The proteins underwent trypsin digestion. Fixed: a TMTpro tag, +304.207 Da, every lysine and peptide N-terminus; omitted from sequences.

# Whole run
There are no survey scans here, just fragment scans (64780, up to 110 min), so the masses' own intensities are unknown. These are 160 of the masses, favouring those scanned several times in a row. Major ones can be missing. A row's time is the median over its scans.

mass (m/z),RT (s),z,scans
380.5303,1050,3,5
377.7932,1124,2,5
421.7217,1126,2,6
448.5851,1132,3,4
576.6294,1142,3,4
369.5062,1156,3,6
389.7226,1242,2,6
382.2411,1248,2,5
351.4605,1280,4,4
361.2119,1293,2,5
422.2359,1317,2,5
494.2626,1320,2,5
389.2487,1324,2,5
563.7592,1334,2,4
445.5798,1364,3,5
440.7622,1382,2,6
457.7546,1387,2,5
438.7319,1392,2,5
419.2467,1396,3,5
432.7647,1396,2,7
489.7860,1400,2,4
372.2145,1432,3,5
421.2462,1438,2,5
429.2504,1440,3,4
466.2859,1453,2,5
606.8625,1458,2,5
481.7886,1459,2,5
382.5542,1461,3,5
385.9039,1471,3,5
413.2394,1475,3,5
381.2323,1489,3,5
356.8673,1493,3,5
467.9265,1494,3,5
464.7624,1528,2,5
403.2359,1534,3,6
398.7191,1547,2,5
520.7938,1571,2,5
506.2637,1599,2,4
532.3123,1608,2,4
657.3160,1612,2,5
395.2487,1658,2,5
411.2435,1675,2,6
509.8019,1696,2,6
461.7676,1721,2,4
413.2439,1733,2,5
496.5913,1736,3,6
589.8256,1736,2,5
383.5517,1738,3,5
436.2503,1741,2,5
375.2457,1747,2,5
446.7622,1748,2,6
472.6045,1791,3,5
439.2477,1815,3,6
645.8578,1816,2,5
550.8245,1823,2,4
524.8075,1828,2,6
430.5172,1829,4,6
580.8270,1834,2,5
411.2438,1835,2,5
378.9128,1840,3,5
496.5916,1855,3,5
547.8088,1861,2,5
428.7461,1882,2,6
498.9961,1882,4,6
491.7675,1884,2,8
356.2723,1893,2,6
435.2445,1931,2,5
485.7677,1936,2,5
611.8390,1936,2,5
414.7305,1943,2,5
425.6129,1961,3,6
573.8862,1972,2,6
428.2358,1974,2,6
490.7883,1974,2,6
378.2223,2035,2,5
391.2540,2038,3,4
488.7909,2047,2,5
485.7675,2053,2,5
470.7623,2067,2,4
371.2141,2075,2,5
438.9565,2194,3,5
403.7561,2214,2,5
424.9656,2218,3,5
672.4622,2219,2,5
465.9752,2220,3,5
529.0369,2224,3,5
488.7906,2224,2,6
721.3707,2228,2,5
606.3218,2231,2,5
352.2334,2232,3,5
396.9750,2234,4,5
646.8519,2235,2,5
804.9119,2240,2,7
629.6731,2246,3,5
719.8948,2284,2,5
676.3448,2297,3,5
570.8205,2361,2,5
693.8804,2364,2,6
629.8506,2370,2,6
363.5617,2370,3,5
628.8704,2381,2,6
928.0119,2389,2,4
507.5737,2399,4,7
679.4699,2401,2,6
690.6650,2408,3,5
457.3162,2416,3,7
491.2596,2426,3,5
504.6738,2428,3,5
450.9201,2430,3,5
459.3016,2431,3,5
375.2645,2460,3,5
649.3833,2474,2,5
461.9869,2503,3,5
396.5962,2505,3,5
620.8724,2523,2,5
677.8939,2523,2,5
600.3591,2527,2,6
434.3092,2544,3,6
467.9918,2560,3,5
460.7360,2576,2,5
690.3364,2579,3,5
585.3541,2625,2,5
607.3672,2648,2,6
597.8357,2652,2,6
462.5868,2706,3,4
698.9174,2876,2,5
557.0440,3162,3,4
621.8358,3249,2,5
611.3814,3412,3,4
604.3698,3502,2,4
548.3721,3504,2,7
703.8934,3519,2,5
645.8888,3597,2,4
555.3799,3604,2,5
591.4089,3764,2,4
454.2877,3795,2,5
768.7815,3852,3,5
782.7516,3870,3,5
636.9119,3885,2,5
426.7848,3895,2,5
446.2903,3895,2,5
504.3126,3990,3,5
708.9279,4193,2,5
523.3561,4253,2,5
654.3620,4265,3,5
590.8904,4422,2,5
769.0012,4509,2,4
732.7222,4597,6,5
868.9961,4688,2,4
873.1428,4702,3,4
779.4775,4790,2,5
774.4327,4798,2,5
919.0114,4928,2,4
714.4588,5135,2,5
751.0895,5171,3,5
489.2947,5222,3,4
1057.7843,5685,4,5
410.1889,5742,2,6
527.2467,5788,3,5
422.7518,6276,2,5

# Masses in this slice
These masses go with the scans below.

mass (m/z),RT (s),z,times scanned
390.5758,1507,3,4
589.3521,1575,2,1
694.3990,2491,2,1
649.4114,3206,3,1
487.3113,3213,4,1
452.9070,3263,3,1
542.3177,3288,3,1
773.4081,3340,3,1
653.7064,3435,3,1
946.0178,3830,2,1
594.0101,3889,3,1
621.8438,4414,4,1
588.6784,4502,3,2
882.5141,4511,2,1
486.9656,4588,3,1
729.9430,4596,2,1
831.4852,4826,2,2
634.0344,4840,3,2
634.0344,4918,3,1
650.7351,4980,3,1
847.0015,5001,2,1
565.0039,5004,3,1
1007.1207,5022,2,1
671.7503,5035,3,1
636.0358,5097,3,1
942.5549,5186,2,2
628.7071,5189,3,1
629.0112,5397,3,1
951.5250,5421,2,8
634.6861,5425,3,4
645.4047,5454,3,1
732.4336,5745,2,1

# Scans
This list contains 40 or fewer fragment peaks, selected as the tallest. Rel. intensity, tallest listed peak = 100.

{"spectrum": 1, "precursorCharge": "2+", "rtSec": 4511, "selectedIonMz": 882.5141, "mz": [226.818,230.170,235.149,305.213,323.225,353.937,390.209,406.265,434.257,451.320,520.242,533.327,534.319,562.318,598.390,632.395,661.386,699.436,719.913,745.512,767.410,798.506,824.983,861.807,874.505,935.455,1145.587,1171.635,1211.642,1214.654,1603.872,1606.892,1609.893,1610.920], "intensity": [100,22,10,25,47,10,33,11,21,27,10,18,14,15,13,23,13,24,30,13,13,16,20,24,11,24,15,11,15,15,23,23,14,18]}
Ions assigned:
| m/z | ion |
|---|---|
| 451.320 | y1 +K |
| 598.390 | y2 +F |
| 699.436 | y3 +T |
| 798.506 | y4 +V |
| 406.265 | b1 +T |
| 534.319 | b2 +Q |
| 305.213 | tag ion |
What it could be:
1. TQMTSIVTFK (0.90)

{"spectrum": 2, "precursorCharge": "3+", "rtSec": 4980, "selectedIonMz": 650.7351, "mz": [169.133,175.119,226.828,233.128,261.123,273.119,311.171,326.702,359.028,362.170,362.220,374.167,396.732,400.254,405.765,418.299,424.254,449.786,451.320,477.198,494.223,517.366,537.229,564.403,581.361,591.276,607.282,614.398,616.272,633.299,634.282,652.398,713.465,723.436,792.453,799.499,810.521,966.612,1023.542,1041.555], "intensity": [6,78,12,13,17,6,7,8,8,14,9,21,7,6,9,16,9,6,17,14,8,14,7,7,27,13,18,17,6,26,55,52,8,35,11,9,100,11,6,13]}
Ions assigned:
| m/z | ion |
|---|---|
| 451.320 | y1 +K |
| 564.403 | y2 +I |
| 517.366 | b2 +VL |
| 799.499 | b5 +PGQ |
What it could be:
1. VLPGQVM[Oxidation]VELIK (0.90)
Likely co-fragmented peptide: LYAASSSGVPVNLLVR (3+), giving y1 175.119, b2 581.361, y5 614.398, b3 652.398, y6 713.465, b4 723.436, y7 810.521, y9 966.612, b8 1041.555

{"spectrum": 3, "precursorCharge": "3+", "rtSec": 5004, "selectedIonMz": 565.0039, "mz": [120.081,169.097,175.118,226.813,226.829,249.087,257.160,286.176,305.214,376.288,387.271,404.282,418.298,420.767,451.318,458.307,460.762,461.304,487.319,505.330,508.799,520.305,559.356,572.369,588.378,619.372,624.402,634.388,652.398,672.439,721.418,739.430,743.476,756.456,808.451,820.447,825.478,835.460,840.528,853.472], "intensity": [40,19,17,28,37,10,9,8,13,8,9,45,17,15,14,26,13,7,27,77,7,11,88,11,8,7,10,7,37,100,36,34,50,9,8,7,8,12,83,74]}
Ions assigned:
| m/z | ion |
|---|---|
| 175.118 | y1 +R |
| 387.271 | y3 +LV |
| 458.307 | y4 +A |
| 559.356 | y5 +T |
| 672.439 | y6 +I |
| 743.476 | y7 +A |
| 840.528 | y8 +P |
| 420.767 | y8++ |
| 404.282 | b1 +V |
| 505.330 | b2 +T |
| 652.398 | b3 +F |
| 739.430 | b4 +S |
| 853.472 | b5 +N |
| 257.160 | y2-NH3 |
| 487.319 | b2-H2O |
| 634.388 | b3-H2O |
| 721.418 | b4-H2O |
| 835.460 | b5-H2O |
| 376.288 | a1 |
| 624.402 | a3 |
| 825.478 | a5 |
| 169.097 | int. PA |
| 286.176 | int. AIT |
| 120.081 | Imm-F |
| 305.214 | tag ion |
What it could be:
1. VTFSNPAITALVR (0.99)

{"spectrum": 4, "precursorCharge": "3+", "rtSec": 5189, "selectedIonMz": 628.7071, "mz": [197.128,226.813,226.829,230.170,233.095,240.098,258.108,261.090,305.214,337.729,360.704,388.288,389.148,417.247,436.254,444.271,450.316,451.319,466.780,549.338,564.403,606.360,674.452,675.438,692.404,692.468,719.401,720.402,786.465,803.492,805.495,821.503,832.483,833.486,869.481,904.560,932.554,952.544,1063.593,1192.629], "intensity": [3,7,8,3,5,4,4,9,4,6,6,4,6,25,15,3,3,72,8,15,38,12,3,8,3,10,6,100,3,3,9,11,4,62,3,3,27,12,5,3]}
Ions assigned:
| m/z | ion |
|---|---|
| 451.319 | y1 +K |
| 564.403 | y2 +L |
| 692.468 | y3 +Q |
| 821.503 | y4 +E |
| 952.544 | y5 +M |
| 436.254 | b1 +M |
| 549.338 | b2 +I |
| 606.360 | b3 +G |
| 720.402 | b4 +N |
| 833.486 | b5 +L |
| 932.554 | b6 +V |
| 1063.593 | b7 +M |
| 1192.629 | b8 +E |
| 674.452 | y3-H2O |
| 675.438 | y3-NH3 |
| 803.492 | y4-H2O |
| 692.404 | a4 |
| 805.495 | a5 |
| 904.560 | a6 |
| 233.095 | int. ME-CO |
| 240.098 | int. EQ-H2O |
| 258.108 | int. EQ |
| 261.090 | int. ME |
| 389.148 | int. MEQ |
| 305.214 | tag ion |
What it could be:
1. MIGNLVMEQLK (0.90)

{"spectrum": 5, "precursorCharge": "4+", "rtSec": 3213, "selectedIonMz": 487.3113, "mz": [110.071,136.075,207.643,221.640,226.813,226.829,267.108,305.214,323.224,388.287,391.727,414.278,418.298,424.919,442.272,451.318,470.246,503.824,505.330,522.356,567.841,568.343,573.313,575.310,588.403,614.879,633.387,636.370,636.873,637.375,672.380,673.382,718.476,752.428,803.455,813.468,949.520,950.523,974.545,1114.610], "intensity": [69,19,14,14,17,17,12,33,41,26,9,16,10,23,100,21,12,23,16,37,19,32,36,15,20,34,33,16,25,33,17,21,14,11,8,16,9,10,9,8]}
Ions assigned:
| m/z | ion |
|---|---|
| 451.318 | y1 +K |
| 522.356 | y2 +A |
| 718.476 | y4 +PV |
| 505.330 | b2 +TV |
| 633.387 | b4 +AG |
| 614.879 | b6++ +YK |
| 136.075 | Imm-Y |
| 305.214 | tag ion |
What it could be:
1. TVAGYKPVAK (0.99)

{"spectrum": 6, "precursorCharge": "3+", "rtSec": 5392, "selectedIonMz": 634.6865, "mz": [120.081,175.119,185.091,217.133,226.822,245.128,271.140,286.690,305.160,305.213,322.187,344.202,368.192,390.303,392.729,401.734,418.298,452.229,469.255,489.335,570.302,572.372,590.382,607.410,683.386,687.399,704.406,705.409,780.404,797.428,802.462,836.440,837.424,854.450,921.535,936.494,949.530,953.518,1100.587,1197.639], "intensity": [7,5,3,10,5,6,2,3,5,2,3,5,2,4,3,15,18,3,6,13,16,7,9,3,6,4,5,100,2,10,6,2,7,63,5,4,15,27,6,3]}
Ions assigned:
| m/z | ion |
|---|---|
| 175.119 | y1 +R |
| 322.187 | y2 +F |
| 469.255 | y3 +F |
| 570.302 | y4 +T |
| 683.386 | y5 +L |
| 797.428 | y6 +N |
| 854.450 | y7 +G |
| 953.518 | y8 +V |
| 1100.587 | y9 +F |
| 1197.639 | y10 +P |
| 418.298 | b1 +I |
| 489.335 | b2 +A |
| 590.382 | b3 +T |
| 705.409 | b4 +D |
| 802.462 | b5 +P |
| 949.530 | b6 +F |
| 305.160 | y2-NH3 |
| 452.229 | y3-NH3 |
| 780.404 | y6-NH3 |
| 836.440 | y7-H2O |
| 837.424 | y7-NH3 |
| 936.494 | y8-NH3 |
| 572.372 | b3-H2O |
| 687.399 | b4-H2O |
| 390.303 | a1 |
| 921.535 | a6 |
| 217.133 | int. PF-CO |
| 245.128 | int. PF |
| 271.140 | int. VGN |
| 120.081 | Imm-F |
| 305.213 | tag ion |
What it could be:
1. IATDPFVGNLTFFR (0.99)

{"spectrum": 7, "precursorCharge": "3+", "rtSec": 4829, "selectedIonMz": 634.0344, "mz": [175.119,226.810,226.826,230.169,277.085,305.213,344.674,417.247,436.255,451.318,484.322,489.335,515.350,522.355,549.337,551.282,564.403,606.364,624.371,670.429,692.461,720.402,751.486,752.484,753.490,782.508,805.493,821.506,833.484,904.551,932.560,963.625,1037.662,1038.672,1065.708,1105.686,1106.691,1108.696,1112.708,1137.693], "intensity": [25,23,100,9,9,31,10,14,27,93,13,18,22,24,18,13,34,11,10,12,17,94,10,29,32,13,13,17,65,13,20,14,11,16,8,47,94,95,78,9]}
Against scan 4, this peptide measures about 15.98 Da heavier. Recurring here: that scan's b3, b4, b5, b6, y1, y2, y3 and y4.
Ions assigned:
| m/z | ion |
|---|---|
| 451.318 | y1 +K |
| 564.403 | y2 +L |
| 692.461 | y3 +Q |
| 821.506 | y4 +E |
| 436.255 | b1 +M |
| 549.337 | b2 +I |
| 606.364 | b3 +G |
| 720.402 | b4 +N |
| 833.484 | b5 +L |
| 932.560 | b6 +V |
| 805.493 | a5 |
| 305.213 | tag ion |
What it could be:
1. MIGNLVM[Oxidation]EQLK (0.99)

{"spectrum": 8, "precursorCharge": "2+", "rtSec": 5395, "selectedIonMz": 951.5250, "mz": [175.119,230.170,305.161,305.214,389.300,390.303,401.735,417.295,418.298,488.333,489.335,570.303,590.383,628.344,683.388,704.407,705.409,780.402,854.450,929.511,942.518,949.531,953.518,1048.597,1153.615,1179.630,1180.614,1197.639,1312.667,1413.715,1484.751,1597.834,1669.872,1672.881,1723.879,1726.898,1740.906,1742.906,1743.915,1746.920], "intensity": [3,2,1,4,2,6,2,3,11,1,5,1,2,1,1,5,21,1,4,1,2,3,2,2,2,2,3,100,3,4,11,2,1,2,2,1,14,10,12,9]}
The same neutral mass as scan 6, in a different charge state and at about the same time. Shared peaks include scan 6's b4, b6, y1, y4, y5, y7, y8 and y10.
Ions assigned:
| m/z | ion |
|---|---|
| 175.119 | y1 +R |
| 570.303 | y4 +TFF |
| 683.388 | y5 +L |
| 854.450 | y7 +GN |
| 953.518 | y8 +V |
| 1197.639 | y10 +PF |
| 1312.667 | y11 +D |
| 1413.715 | y12 +T |
| 1484.751 | y13 +A |
| 418.298 | b1 +I |
| 489.335 | b2 +A |
| 590.383 | b3 +T |
| 705.409 | b4 +D |
| 949.531 | b6 +PF |
| 1048.597 | b7 +V |
| 305.161 | y2-NH3 |
| 780.402 | y6-NH3 |
| 1179.630 | y10-H2O |
| 1180.614 | y10-NH3 |
| 390.303 | a1 |
| 942.518 | p-H2O++ |
| 628.344 | int. PFVGNL |
| 305.214 | tag ion |
What it could be:
1. IATDPFVGNLTFFR (0.99)

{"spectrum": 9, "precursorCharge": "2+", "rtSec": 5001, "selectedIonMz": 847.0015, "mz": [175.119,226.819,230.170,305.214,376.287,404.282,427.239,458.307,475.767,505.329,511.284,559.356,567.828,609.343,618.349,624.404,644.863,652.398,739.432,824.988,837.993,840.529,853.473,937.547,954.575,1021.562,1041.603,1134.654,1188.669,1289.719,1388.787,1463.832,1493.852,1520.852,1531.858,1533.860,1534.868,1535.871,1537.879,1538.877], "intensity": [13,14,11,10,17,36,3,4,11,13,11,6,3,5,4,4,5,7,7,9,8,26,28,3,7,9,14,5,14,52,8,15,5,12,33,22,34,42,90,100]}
Same neutral mass as scan 3, at another charge and at about the same time. The peaks in common include that scan's b2, b3, b4, b5, y1, y4, y5 and y8.
Ions assigned:
| m/z | ion |
|---|---|
| 175.119 | y1 +R |
| 458.307 | y4 +ALV |
| 559.356 | y5 +T |
| 840.529 | y8 +PAI |
| 954.575 | y9 +N |
| 1041.603 | y10 +S |
| 1188.669 | y11 +F |
| 1289.719 | y12 +T |
| 404.282 | b1 +V |
| 505.329 | b2 +T |
| 652.398 | b3 +F |
| 739.432 | b4 +S |
| 853.473 | b5 +N |
| 1021.562 | b7 +PA |
| 1134.654 | b8 +I |
| 937.547 | y9-NH3 |
| 376.287 | a1 |
| 624.404 | a3 |
| 837.993 | p-H2O++ |
| 305.214 | tag ion |
What it could be:
1. VTFSNPAITALVR (0.99)

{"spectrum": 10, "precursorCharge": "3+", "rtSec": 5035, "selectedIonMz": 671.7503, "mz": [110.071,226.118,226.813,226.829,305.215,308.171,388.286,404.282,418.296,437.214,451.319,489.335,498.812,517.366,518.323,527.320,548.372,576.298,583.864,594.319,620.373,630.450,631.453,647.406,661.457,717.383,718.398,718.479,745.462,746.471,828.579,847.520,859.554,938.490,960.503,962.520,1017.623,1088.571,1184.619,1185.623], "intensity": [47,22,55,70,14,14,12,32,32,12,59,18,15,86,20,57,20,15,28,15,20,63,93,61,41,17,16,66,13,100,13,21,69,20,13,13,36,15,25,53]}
Ions assigned:
| m/z | ion |
|---|---|
| 451.319 | y1 +K |
| 661.457 | y3 +PI |
| 718.479 | y4 +G |
| 847.520 | y5 +E |
| 1017.623 | y7 +GL |
| 489.335 | b2 +AI |
| 647.406 | b4 +SA |
| 746.471 | b5 +V |
| 859.554 | b6 +I |
| 498.812 | b7++ +H |
| 527.320 | b8++ +G |
| 583.864 | b9++ +L |
| 548.372 | a3 |
| 308.171 | int. IHG |
| 437.214 | int. HGLE |
| 110.071 | Imm-H |
| 305.215 | tag ion |
What it could be:
1. AISAVIHGLEGPIK (0.98)

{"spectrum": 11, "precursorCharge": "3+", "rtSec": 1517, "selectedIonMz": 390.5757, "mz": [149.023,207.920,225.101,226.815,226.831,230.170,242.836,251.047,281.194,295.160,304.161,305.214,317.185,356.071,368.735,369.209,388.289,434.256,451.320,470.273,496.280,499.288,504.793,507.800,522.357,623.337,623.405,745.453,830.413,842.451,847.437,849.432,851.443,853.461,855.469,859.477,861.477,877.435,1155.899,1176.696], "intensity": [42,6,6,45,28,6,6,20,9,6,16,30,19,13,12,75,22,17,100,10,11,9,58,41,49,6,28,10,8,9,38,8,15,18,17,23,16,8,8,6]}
Ions assigned: no ion series assigned
What it could be: not identified

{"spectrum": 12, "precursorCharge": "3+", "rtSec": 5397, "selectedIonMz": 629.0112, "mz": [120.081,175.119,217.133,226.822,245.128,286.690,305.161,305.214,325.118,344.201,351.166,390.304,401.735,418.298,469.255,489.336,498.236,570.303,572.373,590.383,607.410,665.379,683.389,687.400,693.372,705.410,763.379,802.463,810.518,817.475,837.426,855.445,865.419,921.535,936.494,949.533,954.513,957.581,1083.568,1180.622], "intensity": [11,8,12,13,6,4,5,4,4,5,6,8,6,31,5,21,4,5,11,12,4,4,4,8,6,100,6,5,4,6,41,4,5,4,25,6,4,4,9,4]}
Compared with scan 8, this peptide measures about 17.02 Da lighter. Recurring here: scan 8's b1, b2, b3, b4, b6, y1, y4 and y5. Shifted by that mass: scan 8's y7 to 837.426, y8 to 936.494, y10 to 1180.622.
Ions assigned:
| m/z | ion |
|---|---|
| 175.119 | y1 +R |
| 469.255 | y3 +FF |
| 570.303 | y4 +T |
| 683.389 | y5 +L |
| 837.426 | y7 +GN[Ammonia-loss] |
| 936.494 | y8 +V |
| 1083.568 | y9 +F |
| 1180.622 | y10 +P |
| 418.298 | b1 +I |
| 489.336 | b2 +A |
| 590.383 | b3 +T |
| 705.410 | b4 +D |
| 802.463 | b5 +P |
| 949.533 | b6 +F |
| 305.161 | y2-NH3 |
| 665.379 | y5-H2O |
| 763.379 | y6-NH3 |
| 572.373 | b3-H2O |
| 687.400 | b4-H2O |
| 390.304 | a1 |
| 921.535 | a6 |
| 217.133 | int. PF-CO |
| 245.128 | int. PF |
| 498.236 | int. PFVGN[Ammonia-loss] |
| 120.081 | Imm-F |
| 305.214 | tag ion |
What it could be:
1. IATDPFVGN[Ammonia-loss]LTFFR (0.75)

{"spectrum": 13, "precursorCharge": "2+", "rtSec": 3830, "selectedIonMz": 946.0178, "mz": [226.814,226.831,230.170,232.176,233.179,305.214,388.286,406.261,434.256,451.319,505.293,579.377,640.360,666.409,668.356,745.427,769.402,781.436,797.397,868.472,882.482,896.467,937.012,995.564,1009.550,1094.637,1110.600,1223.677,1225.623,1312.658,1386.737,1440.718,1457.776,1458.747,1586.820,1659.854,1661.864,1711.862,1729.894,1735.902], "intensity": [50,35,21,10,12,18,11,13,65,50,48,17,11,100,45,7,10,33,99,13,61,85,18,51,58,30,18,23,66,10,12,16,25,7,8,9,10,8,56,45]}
Ions assigned:
| m/z | ion |
|---|---|
| 451.319 | y1 +K |
| 579.377 | y2 +Q |
| 666.409 | y3 +S |
| 781.436 | y4 +D |
| 882.482 | y5 +T |
| 995.564 | y6 +L |
| 1094.637 | y7 +V |
| 1223.677 | y8 +E |
| 1386.737 | y9 +Y |
| 1457.776 | y10 +A |
| 434.256 | b1 +E |
| 505.293 | b2 +A |
| 668.356 | b3 +Y |
| 797.397 | b4 +E |
| 896.467 | b5 +V |
| 1009.550 | b6 +L |
| 1110.600 | b7 +T |
| 1225.623 | b8 +D |
| 1312.658 | b9 +S |
| 1440.718 | b10 +Q |
| 406.261 | a1 |
| 640.360 | a3 |
| 769.402 | a4 |
| 868.472 | a5 |
| 937.012 | p-H2O++ |
| 305.214 | tag ion |
What it could be:
1. EAYEVLTDSQK (0.99)

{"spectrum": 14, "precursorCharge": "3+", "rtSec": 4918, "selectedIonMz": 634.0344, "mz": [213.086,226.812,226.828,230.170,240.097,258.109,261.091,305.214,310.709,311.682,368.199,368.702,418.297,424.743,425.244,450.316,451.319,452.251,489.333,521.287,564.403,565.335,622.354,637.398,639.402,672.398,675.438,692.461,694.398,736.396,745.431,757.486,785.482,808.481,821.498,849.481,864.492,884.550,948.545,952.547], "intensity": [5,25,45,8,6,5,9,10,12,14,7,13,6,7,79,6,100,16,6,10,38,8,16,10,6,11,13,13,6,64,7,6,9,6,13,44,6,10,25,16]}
The same precursor as scan 7. A modification may sit on another residue here, which would move the fragments between the two sites. The peaks in common include scan 7's y1, y2, y3 and y4.
Ions assigned:
| m/z | ion |
|---|---|
| 451.319 | y1 +K |
| 564.403 | y2 +L |
| 692.461 | y3 +Q |
| 821.498 | y4 +E |
| 952.547 | y5 +M |
| 452.251 | b1 +M[Oxidation] |
| 565.335 | b2 +I |
| 622.354 | b3 +G |
| 736.396 | b4 +N |
| 849.481 | b5 +L |
| 948.545 | b6 +V |
| 675.438 | y3-NH3 |
| 672.398 | b4-CH4SO |
| 785.482 | b5-CH4SO |
| 884.550 | b6-CH4SO |
| 240.097 | int. EQ-H2O |
| 258.109 | int. EQ |
| 261.091 | int. ME |
| 305.214 | tag ion |
What it could be:
1. M[Oxidation]IGNLVMEQLK (0.99)

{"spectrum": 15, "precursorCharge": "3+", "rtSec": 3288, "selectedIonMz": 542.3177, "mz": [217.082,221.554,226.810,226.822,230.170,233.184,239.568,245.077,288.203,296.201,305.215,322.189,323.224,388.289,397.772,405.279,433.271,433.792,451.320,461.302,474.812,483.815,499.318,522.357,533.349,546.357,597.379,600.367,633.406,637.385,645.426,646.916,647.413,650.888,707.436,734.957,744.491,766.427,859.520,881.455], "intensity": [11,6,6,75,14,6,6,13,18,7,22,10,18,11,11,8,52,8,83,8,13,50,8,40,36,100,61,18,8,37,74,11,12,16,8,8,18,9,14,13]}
Ions assigned:
| m/z | ion |
|---|---|
| 451.320 | y1 +K |
| 522.357 | y2 +A |
| 637.385 | y3 +D |
| 766.427 | y4 +E |
| 881.455 | y5 +D |
| 433.271 | b1 +Q |
| 546.357 | b2 +I |
| 645.426 | b3 +V |
| 744.491 | b4 +V |
| 859.520 | b5 +D |
| 405.279 | a1 |
| 217.082 | int. DE-CO |
| 245.077 | int. DE |
| 305.215 | tag ion |
What it could be:
1. QIVVDEDAK (0.99)

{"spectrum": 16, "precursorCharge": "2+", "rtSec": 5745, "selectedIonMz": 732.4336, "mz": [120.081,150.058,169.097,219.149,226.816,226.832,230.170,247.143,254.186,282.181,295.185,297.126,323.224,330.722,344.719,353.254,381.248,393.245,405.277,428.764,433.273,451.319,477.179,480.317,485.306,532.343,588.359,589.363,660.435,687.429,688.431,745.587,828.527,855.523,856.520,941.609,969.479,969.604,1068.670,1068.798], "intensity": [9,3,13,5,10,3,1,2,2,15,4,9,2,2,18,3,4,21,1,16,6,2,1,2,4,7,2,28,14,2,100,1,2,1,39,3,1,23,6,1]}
Ions assigned:
| m/z | ion |
|---|---|
| 150.058 | y1 +M |
| 297.126 | y2 +F |
| 433.273 | b1 +Q |
| 532.343 | b2 +V |
| 589.363 | b3 +G |
| 688.431 | b4 +V |
| 856.520 | b6 +PA |
| 969.604 | b7 +L |
| 1068.670 | b8 +V |
| 405.277 | a1 |
| 660.435 | a4 |
| 828.527 | a6 |
| 941.609 | a7 |
| 169.097 | int. PA |
| 219.149 | int. VF-CO |
| 247.143 | int. VF |
| 282.181 | int. PAL |
| 381.248 | int. VPAL |
| 480.317 | int. PALVV |
| 120.081 | Imm-F |
What it could be:
1. QVGVPALVVFM (0.99)

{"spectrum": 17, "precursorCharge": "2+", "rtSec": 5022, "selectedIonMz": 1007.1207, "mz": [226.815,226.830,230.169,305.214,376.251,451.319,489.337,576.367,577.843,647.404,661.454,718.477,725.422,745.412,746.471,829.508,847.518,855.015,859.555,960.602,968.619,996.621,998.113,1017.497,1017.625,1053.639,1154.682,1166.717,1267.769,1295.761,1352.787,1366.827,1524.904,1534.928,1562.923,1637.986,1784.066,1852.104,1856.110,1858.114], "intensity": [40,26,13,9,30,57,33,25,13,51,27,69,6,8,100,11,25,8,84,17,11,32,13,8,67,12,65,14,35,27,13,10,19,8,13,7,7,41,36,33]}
Same neutral mass as scan 10, at another charge and at about the same time. Recurring here: scan 10's b4, b5, b6, y1, y3, y4, y5 and y7.
Ions assigned:
| m/z | ion |
|---|---|
| 451.319 | y1 +K |
| 661.454 | y3 +PI |
| 718.477 | y4 +G |
| 847.518 | y5 +E |
| 960.602 | y6 +L |
| 1017.625 | y7 +G |
| 1154.682 | y8 +H |
| 577.843 | y8++ |
| 1267.769 | y9 +I |
| 1366.827 | y10 +V |
| 1524.904 | y12 +SA |
| 1637.986 | y13 +I |
| 376.251 | b1 +A |
| 489.337 | b2 +I |
| 576.367 | b3 +S |
| 647.404 | b4 +A |
| 746.471 | b5 +V |
| 859.555 | b6 +I |
| 996.621 | b7 +H |
| 1053.639 | b8 +G |
| 1166.717 | b9 +L |
| 1295.761 | b10 +E |
| 1352.787 | b11 +G |
| 725.422 | b12++ +P |
| 1562.923 | b13 +I |
| 829.508 | y5-H2O |
| 968.619 | a7 |
| 1534.928 | a13 |
| 998.113 | p-H2O++ |
| 305.214 | tag ion |
What it could be:
1. AISAVIHGLEGPIK (0.99)

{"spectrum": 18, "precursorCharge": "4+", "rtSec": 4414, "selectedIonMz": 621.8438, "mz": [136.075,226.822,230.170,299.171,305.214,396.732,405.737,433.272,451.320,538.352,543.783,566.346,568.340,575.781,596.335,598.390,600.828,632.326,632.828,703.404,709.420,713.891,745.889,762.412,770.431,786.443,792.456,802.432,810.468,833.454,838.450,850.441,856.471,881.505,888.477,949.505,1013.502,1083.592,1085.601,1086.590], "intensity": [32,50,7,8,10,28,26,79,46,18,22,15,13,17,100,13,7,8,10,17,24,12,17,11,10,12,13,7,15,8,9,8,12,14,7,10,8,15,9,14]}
Ions assigned:
| m/z | ion |
|---|---|
| 451.320 | y1 +K |
| 566.346 | y2 +D |
| 703.404 | y3 +H |
| 850.441 | y4 +M[Oxidation] |
| 1013.502 | y5 +Y |
| 575.781 | y6++ +H |
| 632.326 | y7++ +I |
| 745.889 | y9++ +NI |
| 802.432 | y10++ +L |
| 888.477 | y12++ +TA |
| 433.272 | b1 +Q |
| 596.335 | b2 +Y |
| 709.420 | b3 +I |
| 810.468 | b4 +T |
| 881.505 | b5 +A |
| 786.443 | y4-CH4SO |
| 949.505 | y5-CH4SO |
| 543.783 | y6-CH4SO++ |
| 713.891 | y9-CH4SO++ |
| 770.431 | y10-CH4SO++ |
| 856.471 | y12-CH4SO++ |
| 792.456 | b4-H2O |
| 568.340 | a2 |
| 299.171 | int. ALN |
| 136.075 | Imm-Y |
| 305.214 | tag ion |
| 632.828 | y7++ isotope |
What it could be:
1. QYITALNIIHYM[Oxidation]HDK (0.99)

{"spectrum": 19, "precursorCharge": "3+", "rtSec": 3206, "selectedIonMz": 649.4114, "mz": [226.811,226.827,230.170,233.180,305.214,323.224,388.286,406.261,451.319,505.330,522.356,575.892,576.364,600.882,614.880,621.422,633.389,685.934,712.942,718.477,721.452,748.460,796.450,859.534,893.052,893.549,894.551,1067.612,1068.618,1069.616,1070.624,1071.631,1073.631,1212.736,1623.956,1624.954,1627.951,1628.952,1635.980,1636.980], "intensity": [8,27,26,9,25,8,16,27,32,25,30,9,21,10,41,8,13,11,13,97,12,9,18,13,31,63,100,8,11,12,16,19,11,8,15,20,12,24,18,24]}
Same neutral mass as scan 5, in a different charge state and at about the same time. The peaks in common include scan 5's b2, b4, b6++, y1, y2 and y4.
Ions assigned:
| m/z | ion |
|---|---|
| 451.319 | y1 +K |
| 522.356 | y2 +A |
| 621.422 | y3 +V |
| 718.477 | y4 +P |
| 575.892 | y5++ +K |
| 685.934 | y7++ +GY |
| 721.452 | y8++ +A |
| 406.261 | b1 +T |
| 505.330 | b2 +V |
| 576.364 | b3 +A |
| 633.389 | b4 +G |
| 796.450 | b5 +Y |
| 614.880 | b6++ +K |
| 712.942 | b8++ +PV |
| 748.460 | b9++ +A |
| 305.214 | tag ion |
What it could be:
1. TVAGYKPVAK (0.99)

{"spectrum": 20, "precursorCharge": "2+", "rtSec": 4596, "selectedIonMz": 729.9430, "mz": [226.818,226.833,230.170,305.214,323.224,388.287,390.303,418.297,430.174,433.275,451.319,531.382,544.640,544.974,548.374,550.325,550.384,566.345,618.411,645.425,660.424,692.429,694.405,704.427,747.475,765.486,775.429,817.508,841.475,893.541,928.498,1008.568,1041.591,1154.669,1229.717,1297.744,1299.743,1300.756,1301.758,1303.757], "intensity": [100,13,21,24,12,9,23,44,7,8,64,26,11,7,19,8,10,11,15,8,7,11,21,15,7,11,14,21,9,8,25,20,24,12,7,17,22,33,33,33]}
Ions assigned:
| m/z | ion |
|---|---|
| 451.319 | y1 +K |
| 566.345 | y2 +D |
| 694.405 | y4 +GA |
| 841.475 | y5 +F |
| 928.498 | y6 +S |
| 1041.591 | y7 +L |
| 418.297 | b1 +I |
| 531.382 | b2 +L |
| 618.411 | b3 +S |
| 765.486 | b4 +F |
| 893.541 | b6 +GA |
| 1008.568 | b7 +D |
| 747.475 | b4-H2O |
| 390.303 | a1 |
| 305.214 | tag ion |
What it could be:
1. ILSFGADK (0.99)

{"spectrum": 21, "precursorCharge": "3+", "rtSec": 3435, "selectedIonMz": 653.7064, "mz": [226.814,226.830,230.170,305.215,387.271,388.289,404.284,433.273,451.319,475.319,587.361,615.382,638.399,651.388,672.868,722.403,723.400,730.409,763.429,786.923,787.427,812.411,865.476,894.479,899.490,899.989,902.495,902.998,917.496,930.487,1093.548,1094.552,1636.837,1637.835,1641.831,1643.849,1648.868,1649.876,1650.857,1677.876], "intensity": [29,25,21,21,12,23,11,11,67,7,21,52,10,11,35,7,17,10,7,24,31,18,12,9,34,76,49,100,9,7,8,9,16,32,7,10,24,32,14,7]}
Ions assigned:
| m/z | ion |
|---|---|
| 387.271 | y3 +IVR |
| 615.382 | y5 +VE |
| 730.409 | y6 +D |
| 930.487 | y8 +AE |
| 1093.548 | y9 +Y |
| 763.429 | y10++ +K |
| 672.868 | b6++ |
| 722.403 | b7++ +V |
| 786.923 | b8++ +E |
| 305.215 | tag ion |
| 787.427 | b8++ isotope |
| 1094.552 | y9 isotope |
What it could be:
1. EKYAEDVEIVR (0.99)

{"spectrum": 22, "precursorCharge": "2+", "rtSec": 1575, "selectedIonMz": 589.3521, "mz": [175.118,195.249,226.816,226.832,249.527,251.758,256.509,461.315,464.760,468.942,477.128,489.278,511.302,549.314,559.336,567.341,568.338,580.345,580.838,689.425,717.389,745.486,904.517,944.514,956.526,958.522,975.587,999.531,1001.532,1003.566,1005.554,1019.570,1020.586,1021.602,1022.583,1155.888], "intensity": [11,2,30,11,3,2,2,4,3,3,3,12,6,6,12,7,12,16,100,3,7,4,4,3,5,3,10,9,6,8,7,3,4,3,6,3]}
Ions assigned:
| m/z | ion |
|---|---|
| 175.118 | y1 +R |
| 489.278 | y5 |
| 717.389 | y7 +VE |
| 461.315 | b1 +R |
| 689.425 | b3 +VE |
| 904.517 | b6 +GTG |
| 580.345 | p-H2O++ |
| 580.838 | p-NH3++ |
What it could be:
1. RVEGTGVR (0.90)

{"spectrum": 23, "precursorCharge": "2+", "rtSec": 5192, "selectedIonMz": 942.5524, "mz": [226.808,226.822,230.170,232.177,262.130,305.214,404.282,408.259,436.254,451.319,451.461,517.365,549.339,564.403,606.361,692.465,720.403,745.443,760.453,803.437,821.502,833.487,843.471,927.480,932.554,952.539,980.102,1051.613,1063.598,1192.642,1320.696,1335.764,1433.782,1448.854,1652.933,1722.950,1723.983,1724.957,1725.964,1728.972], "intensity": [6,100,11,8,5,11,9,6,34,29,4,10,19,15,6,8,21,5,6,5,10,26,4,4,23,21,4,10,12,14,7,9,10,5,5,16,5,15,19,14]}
The same neutral mass as scan 4, in a different charge state and at about the same time. Shared peaks include scan 4's b6, b7, b8, y1, y2, y3, y4 and y5.
Ions assigned:
| m/z | ion |
|---|---|
| 451.319 | y1 +K |
| 564.403 | y2 +L |
| 692.465 | y3 +Q |
| 821.502 | y4 +E |
| 952.539 | y5 +M |
| 1051.613 | y6 +V |
| 1335.764 | y9 +GNL |
| 1448.854 | y10 +I |
| 436.254 | b1 +M |
| 549.339 | b2 +I |
| 606.361 | b3 +G |
| 720.403 | b4 +N |
| 833.487 | b5 +L |
| 932.554 | b6 +V |
| 1063.598 | b7 +M |
| 1192.642 | b8 +E |
| 1320.696 | b9 +Q |
| 1433.782 | b10 +L |
| 408.259 | a1 |
| 305.214 | tag ion |
What it could be:
1. MIGNLVMEQLK (0.99)

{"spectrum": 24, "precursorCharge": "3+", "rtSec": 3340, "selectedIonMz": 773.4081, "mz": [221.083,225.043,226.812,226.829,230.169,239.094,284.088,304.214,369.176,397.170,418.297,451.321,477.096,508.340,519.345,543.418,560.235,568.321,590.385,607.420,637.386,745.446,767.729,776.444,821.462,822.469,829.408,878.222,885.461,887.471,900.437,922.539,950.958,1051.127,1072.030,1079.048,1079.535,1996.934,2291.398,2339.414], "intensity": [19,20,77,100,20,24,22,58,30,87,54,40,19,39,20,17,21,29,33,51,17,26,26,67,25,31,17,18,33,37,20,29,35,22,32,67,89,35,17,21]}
Ions assigned:
| m/z | ion |
|---|---|
| 607.420 | y2 +KR |
| 304.214 | y2++ |
| 568.321 | y7++ |
| 829.408 | y11++ |
| 900.437 | y13++ +AA |
| 950.958 | y14++ +T |
| 418.297 | b1 +L |
| 519.345 | b2 +T |
| 590.385 | b3 +A |
| 776.444 | b5 +AD |
| 767.729 | p-NH3+++ |
What it could be:
1. LTAADYEDNVAQ[Deamidated]DKR (0.85)
2. LTAADYEDN[Deamidated]VAQDKR (0.10)

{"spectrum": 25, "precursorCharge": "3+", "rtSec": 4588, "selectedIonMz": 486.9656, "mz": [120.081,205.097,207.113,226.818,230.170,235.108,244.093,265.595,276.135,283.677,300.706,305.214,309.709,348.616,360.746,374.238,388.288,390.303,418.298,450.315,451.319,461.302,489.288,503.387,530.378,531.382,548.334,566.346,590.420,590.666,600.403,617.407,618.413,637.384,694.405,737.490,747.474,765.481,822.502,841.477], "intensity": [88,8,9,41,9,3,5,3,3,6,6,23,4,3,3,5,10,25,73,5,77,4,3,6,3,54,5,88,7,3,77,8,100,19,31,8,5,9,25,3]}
The same neutral mass as scan 20, in a different charge state and at about the same time. Shared peaks include that scan's b1, b2, b3, b4, y1, y2, y4 and y5.
Ions assigned:
| m/z | ion |
|---|---|
| 451.319 | y1 +K |
| 566.346 | y2 +D |
| 283.677 | y2++ |
| 637.384 | y3 +A |
| 694.405 | y4 +G |
| 841.477 | y5 +F |
| 418.298 | b1 +I |
| 531.382 | b2 +L |
| 618.413 | b3 +S |
| 765.481 | b4 +F |
| 822.502 | b5 +G |
| 548.334 | y2-H2O |
| 600.403 | b3-H2O |
| 747.474 | b4-H2O |
| 390.303 | a1 |
| 503.387 | a2 |
| 590.420 | a3 |
| 737.490 | a4 |
| 205.097 | int. FG |
| 207.113 | int. SF-CO |
| 235.108 | int. SF |
| 244.093 | int. GAD |
| 276.135 | int. FGA |
| 120.081 | Imm-F |
| 305.214 | tag ion |
What it could be:
1. ILSFGADK (0.99)

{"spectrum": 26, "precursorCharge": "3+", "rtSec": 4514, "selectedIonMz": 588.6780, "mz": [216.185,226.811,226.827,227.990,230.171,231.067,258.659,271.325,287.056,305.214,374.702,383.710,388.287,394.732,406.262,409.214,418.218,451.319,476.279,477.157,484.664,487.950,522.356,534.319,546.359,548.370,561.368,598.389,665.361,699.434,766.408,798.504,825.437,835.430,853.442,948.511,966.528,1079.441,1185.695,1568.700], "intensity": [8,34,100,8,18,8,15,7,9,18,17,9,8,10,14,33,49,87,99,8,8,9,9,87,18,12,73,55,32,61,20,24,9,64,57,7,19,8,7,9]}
The same neutral mass as scan 1, at another charge and at about the same time. Recurring here: that scan's b1, b2, y1, y2, y3 and y4.
Ions assigned:
| m/z | ion |
|---|---|
| 451.319 | y1 +K |
| 598.389 | y2 +F |
| 699.434 | y3 +T |
| 798.504 | y4 +V |
| 406.262 | b1 +T |
| 534.319 | b2 +Q |
| 665.361 | b3 +M |
| 766.408 | b4 +T |
| 853.442 | b5 +S |
| 966.528 | b6 +I |
| 835.430 | b5-H2O |
| 948.511 | b6-H2O |
| 305.214 | tag ion |
What it could be:
1. TQMTSIVTFK (0.99)

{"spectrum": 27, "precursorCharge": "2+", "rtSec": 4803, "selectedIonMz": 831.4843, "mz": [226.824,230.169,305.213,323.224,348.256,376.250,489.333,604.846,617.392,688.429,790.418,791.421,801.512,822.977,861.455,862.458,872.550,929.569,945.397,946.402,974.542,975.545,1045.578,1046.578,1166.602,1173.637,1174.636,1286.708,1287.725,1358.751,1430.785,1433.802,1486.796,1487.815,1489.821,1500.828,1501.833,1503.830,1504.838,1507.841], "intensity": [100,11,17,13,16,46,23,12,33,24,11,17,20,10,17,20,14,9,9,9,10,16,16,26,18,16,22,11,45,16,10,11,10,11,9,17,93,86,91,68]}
Ions assigned:
| m/z | ion |
|---|---|
| 790.418 | y7 |
| 861.455 | y8 +A |
| 974.542 | y9 +I |
| 1045.578 | y10 +A |
| 1173.637 | y11 +Q |
| 1286.708 | y12 +L |
| 376.250 | b1 +A |
| 489.333 | b2 +L |
| 617.392 | b3 +Q |
| 688.429 | b4 +A |
| 801.512 | b5 +I |
| 872.550 | b6 +A |
| 929.569 | b7 +G |
| 348.256 | a1 |
| 822.977 | p-NH3++ |
| 305.213 | tag ion |
| 1174.636 | y11 isotope |
What it could be:
1. ALQAIAGPFSQVR (0.99)

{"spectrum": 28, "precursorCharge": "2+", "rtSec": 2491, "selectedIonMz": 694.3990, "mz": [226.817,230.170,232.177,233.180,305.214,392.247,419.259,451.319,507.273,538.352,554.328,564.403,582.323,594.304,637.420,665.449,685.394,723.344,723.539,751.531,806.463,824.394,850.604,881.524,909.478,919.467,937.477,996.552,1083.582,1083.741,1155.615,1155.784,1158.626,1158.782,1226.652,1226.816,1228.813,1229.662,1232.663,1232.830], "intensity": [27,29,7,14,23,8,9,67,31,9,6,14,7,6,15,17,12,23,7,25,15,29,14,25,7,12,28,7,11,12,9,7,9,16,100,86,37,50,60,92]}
Ions assigned:
| m/z | ion |
|---|---|
| 451.319 | y1 +K |
| 564.403 | y2 +I |
| 665.449 | y3 +T |
| 881.524 | y5 +SE |
| 996.552 | y6 +N[Deamidated] |
| 392.247 | b1 +S |
| 507.273 | b2 +N[Deamidated] |
| 594.304 | b3 +S |
| 723.344 | b4 +E |
| 824.394 | b5 +T |
| 937.477 | b6 +I |
| 919.467 | b6-H2O |
| 909.478 | a6 |
| 685.394 | p-H2O++ |
| 305.214 | tag ion |
What it could be:
1. SN[Deamidated]SETIK (0.99)

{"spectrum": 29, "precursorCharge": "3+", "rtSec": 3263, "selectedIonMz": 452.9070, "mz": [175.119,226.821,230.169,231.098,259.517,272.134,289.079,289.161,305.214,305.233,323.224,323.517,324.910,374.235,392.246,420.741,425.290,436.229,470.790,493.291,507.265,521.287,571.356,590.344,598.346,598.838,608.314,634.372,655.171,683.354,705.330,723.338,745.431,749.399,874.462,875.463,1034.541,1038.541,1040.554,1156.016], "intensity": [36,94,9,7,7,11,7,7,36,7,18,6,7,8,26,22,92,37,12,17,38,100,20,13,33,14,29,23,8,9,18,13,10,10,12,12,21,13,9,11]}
Ions assigned:
| m/z | ion |
|---|---|
| 175.119 | y1 +R |
| 289.161 | y2 +N |
| 436.229 | y3 +F |
| 507.265 | y4 +A |
| 608.314 | y5 +T |
| 723.338 | y6 +D |
| 392.246 | b1 +S |
| 521.287 | b2 +E |
| 634.372 | b3 +L |
| 749.399 | b4 +D |
| 272.134 | y2-NH3 |
| 705.330 | y6-H2O |
| 493.291 | a2 |
| 305.214 | tag ion |
What it could be:
1. SELDTAFNR (0.99)

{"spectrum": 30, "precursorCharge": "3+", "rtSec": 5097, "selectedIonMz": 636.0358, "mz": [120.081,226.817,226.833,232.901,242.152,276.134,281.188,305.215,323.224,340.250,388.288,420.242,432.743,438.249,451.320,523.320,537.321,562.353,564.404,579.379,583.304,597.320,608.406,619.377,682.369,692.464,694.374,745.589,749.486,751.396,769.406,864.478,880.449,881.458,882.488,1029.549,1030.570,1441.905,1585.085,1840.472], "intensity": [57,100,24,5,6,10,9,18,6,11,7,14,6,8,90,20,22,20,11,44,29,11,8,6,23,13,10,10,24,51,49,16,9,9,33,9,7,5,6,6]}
Ions assigned:
| m/z | ion |
|---|---|
| 451.320 | y1 +K |
| 579.379 | y2 +Q |
| 692.464 | y3 +L |
| 749.486 | y4 +G |
| 420.242 | b1 +D |
| 583.304 | b2 +Y |
| 682.369 | b3 +V |
| 769.406 | b4 +S |
| 882.488 | b5 +L |
| 1029.549 | b6 +F |
| 562.353 | y2-NH3 |
| 751.396 | b4-H2O |
| 864.478 | b5-H2O |
| 242.152 | int. LQ |
| 276.134 | int. FQ |
| 120.081 | Imm-F |
| 305.215 | tag ion |
What it could be:
1. DYVSLFQGLQK (0.99)

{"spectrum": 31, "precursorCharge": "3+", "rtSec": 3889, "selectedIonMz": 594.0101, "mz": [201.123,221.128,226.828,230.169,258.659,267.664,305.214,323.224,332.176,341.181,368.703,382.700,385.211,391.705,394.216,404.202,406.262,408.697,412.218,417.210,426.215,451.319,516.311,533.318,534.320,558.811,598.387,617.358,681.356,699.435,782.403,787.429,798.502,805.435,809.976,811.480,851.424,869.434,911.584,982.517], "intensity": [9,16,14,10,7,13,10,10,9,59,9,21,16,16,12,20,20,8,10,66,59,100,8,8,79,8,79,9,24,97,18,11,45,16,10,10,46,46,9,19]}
Relative to scan 1, this peptide measures about 15.99 Da heavier. Recurring here: that scan's b1, b2, y1, y2, y3 and y4.
Ions assigned:
| m/z | ion |
|---|---|
| 451.319 | y1 +K |
| 598.387 | y2 +F |
| 699.435 | y3 +T |
| 798.502 | y4 +V |
| 911.584 | y5 +I |
| 406.262 | b1 +T |
| 534.320 | b2 +Q |
| 681.356 | b3 +M[Oxidation] |
| 782.403 | b4 +T |
| 869.434 | b5 +S |
| 982.517 | b6 +I |
| 516.311 | b2-H2O |
| 617.358 | b3-CH4SO |
| 805.435 | b5-CH4SO |
| 851.424 | b5-H2O |
| 201.123 | int. SI |
| 305.214 | tag ion |
What it could be:
1. TQM[Oxidation]TSIVTFK (0.99)

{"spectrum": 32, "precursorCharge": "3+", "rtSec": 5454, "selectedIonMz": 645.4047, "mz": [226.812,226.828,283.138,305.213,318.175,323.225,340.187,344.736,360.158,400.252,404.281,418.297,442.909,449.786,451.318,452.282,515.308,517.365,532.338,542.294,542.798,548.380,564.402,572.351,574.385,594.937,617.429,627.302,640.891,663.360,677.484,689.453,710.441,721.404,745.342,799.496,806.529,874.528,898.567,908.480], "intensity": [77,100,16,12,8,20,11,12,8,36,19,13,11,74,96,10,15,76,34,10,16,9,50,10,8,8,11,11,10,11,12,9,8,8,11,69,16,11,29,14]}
Compared with scan 2, the neutral mass is about 15.99 Da lighter. Recurring here: scan 2's b2, b5, y1 and y2.
Ions assigned:
| m/z | ion |
|---|---|
| 451.318 | y1 +K |
| 564.402 | y2 +I |
| 677.484 | y3 +L |
| 806.529 | y4 +E |
| 404.281 | b1 +V |
| 517.365 | b2 +L |
| 799.496 | b5 +PGQ |
| 898.567 | b6 +V |
| 283.138 | int. PGQ |
| 360.158 | int. MVE |
| 305.213 | tag ion |
What it could be:
1. VLPGQVMVELIK (0.99)

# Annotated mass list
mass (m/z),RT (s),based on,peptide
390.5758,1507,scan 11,unknown
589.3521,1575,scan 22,RVEGTGVR
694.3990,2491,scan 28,SN[Deamidated]SETIK
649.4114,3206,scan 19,TVAGYKPVAK
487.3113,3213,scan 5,TVAGYKPVAK
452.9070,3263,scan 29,SELDTAFNR
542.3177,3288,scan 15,QIVVDEDAK
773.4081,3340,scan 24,LTAADYEDNVAQ[Deamidated]DKR (site uncertain)
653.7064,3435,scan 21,EKYAEDVEIVR
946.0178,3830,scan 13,EAYEVLTDSQK
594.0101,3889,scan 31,TQM[Oxidation]TSIVTFK
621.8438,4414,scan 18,QYITALNIIHYM[Oxidation]HDK
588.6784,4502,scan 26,TQMTSIVTFK
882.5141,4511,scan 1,TQMTSIVTFK
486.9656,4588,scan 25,ILSFGADK
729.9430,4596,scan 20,ILSFGADK
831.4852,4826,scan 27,ALQAIAGPFSQVR
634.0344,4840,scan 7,MIGNLVM[Oxidation]EQLK
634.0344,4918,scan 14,M[Oxidation]IGNLVMEQLK
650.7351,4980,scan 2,VLPGQVM[Oxidation]VELIK
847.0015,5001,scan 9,VTFSNPAITALVR
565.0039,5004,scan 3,VTFSNPAITALVR
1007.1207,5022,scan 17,AISAVIHGLEGPIK
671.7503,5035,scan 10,AISAVIHGLEGPIK
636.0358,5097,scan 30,DYVSLFQGLQK
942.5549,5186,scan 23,MIGNLVMEQLK
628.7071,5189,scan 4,MIGNLVMEQLK
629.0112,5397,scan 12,IATDPFVGN[Ammonia-loss]LTFFR (uncertain)
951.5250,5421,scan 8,IATDPFVGNLTFFR
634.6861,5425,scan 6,IATDPFVGNLTFFR
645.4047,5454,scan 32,VLPGQVMVELIK
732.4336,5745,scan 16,QVGVPALVVFM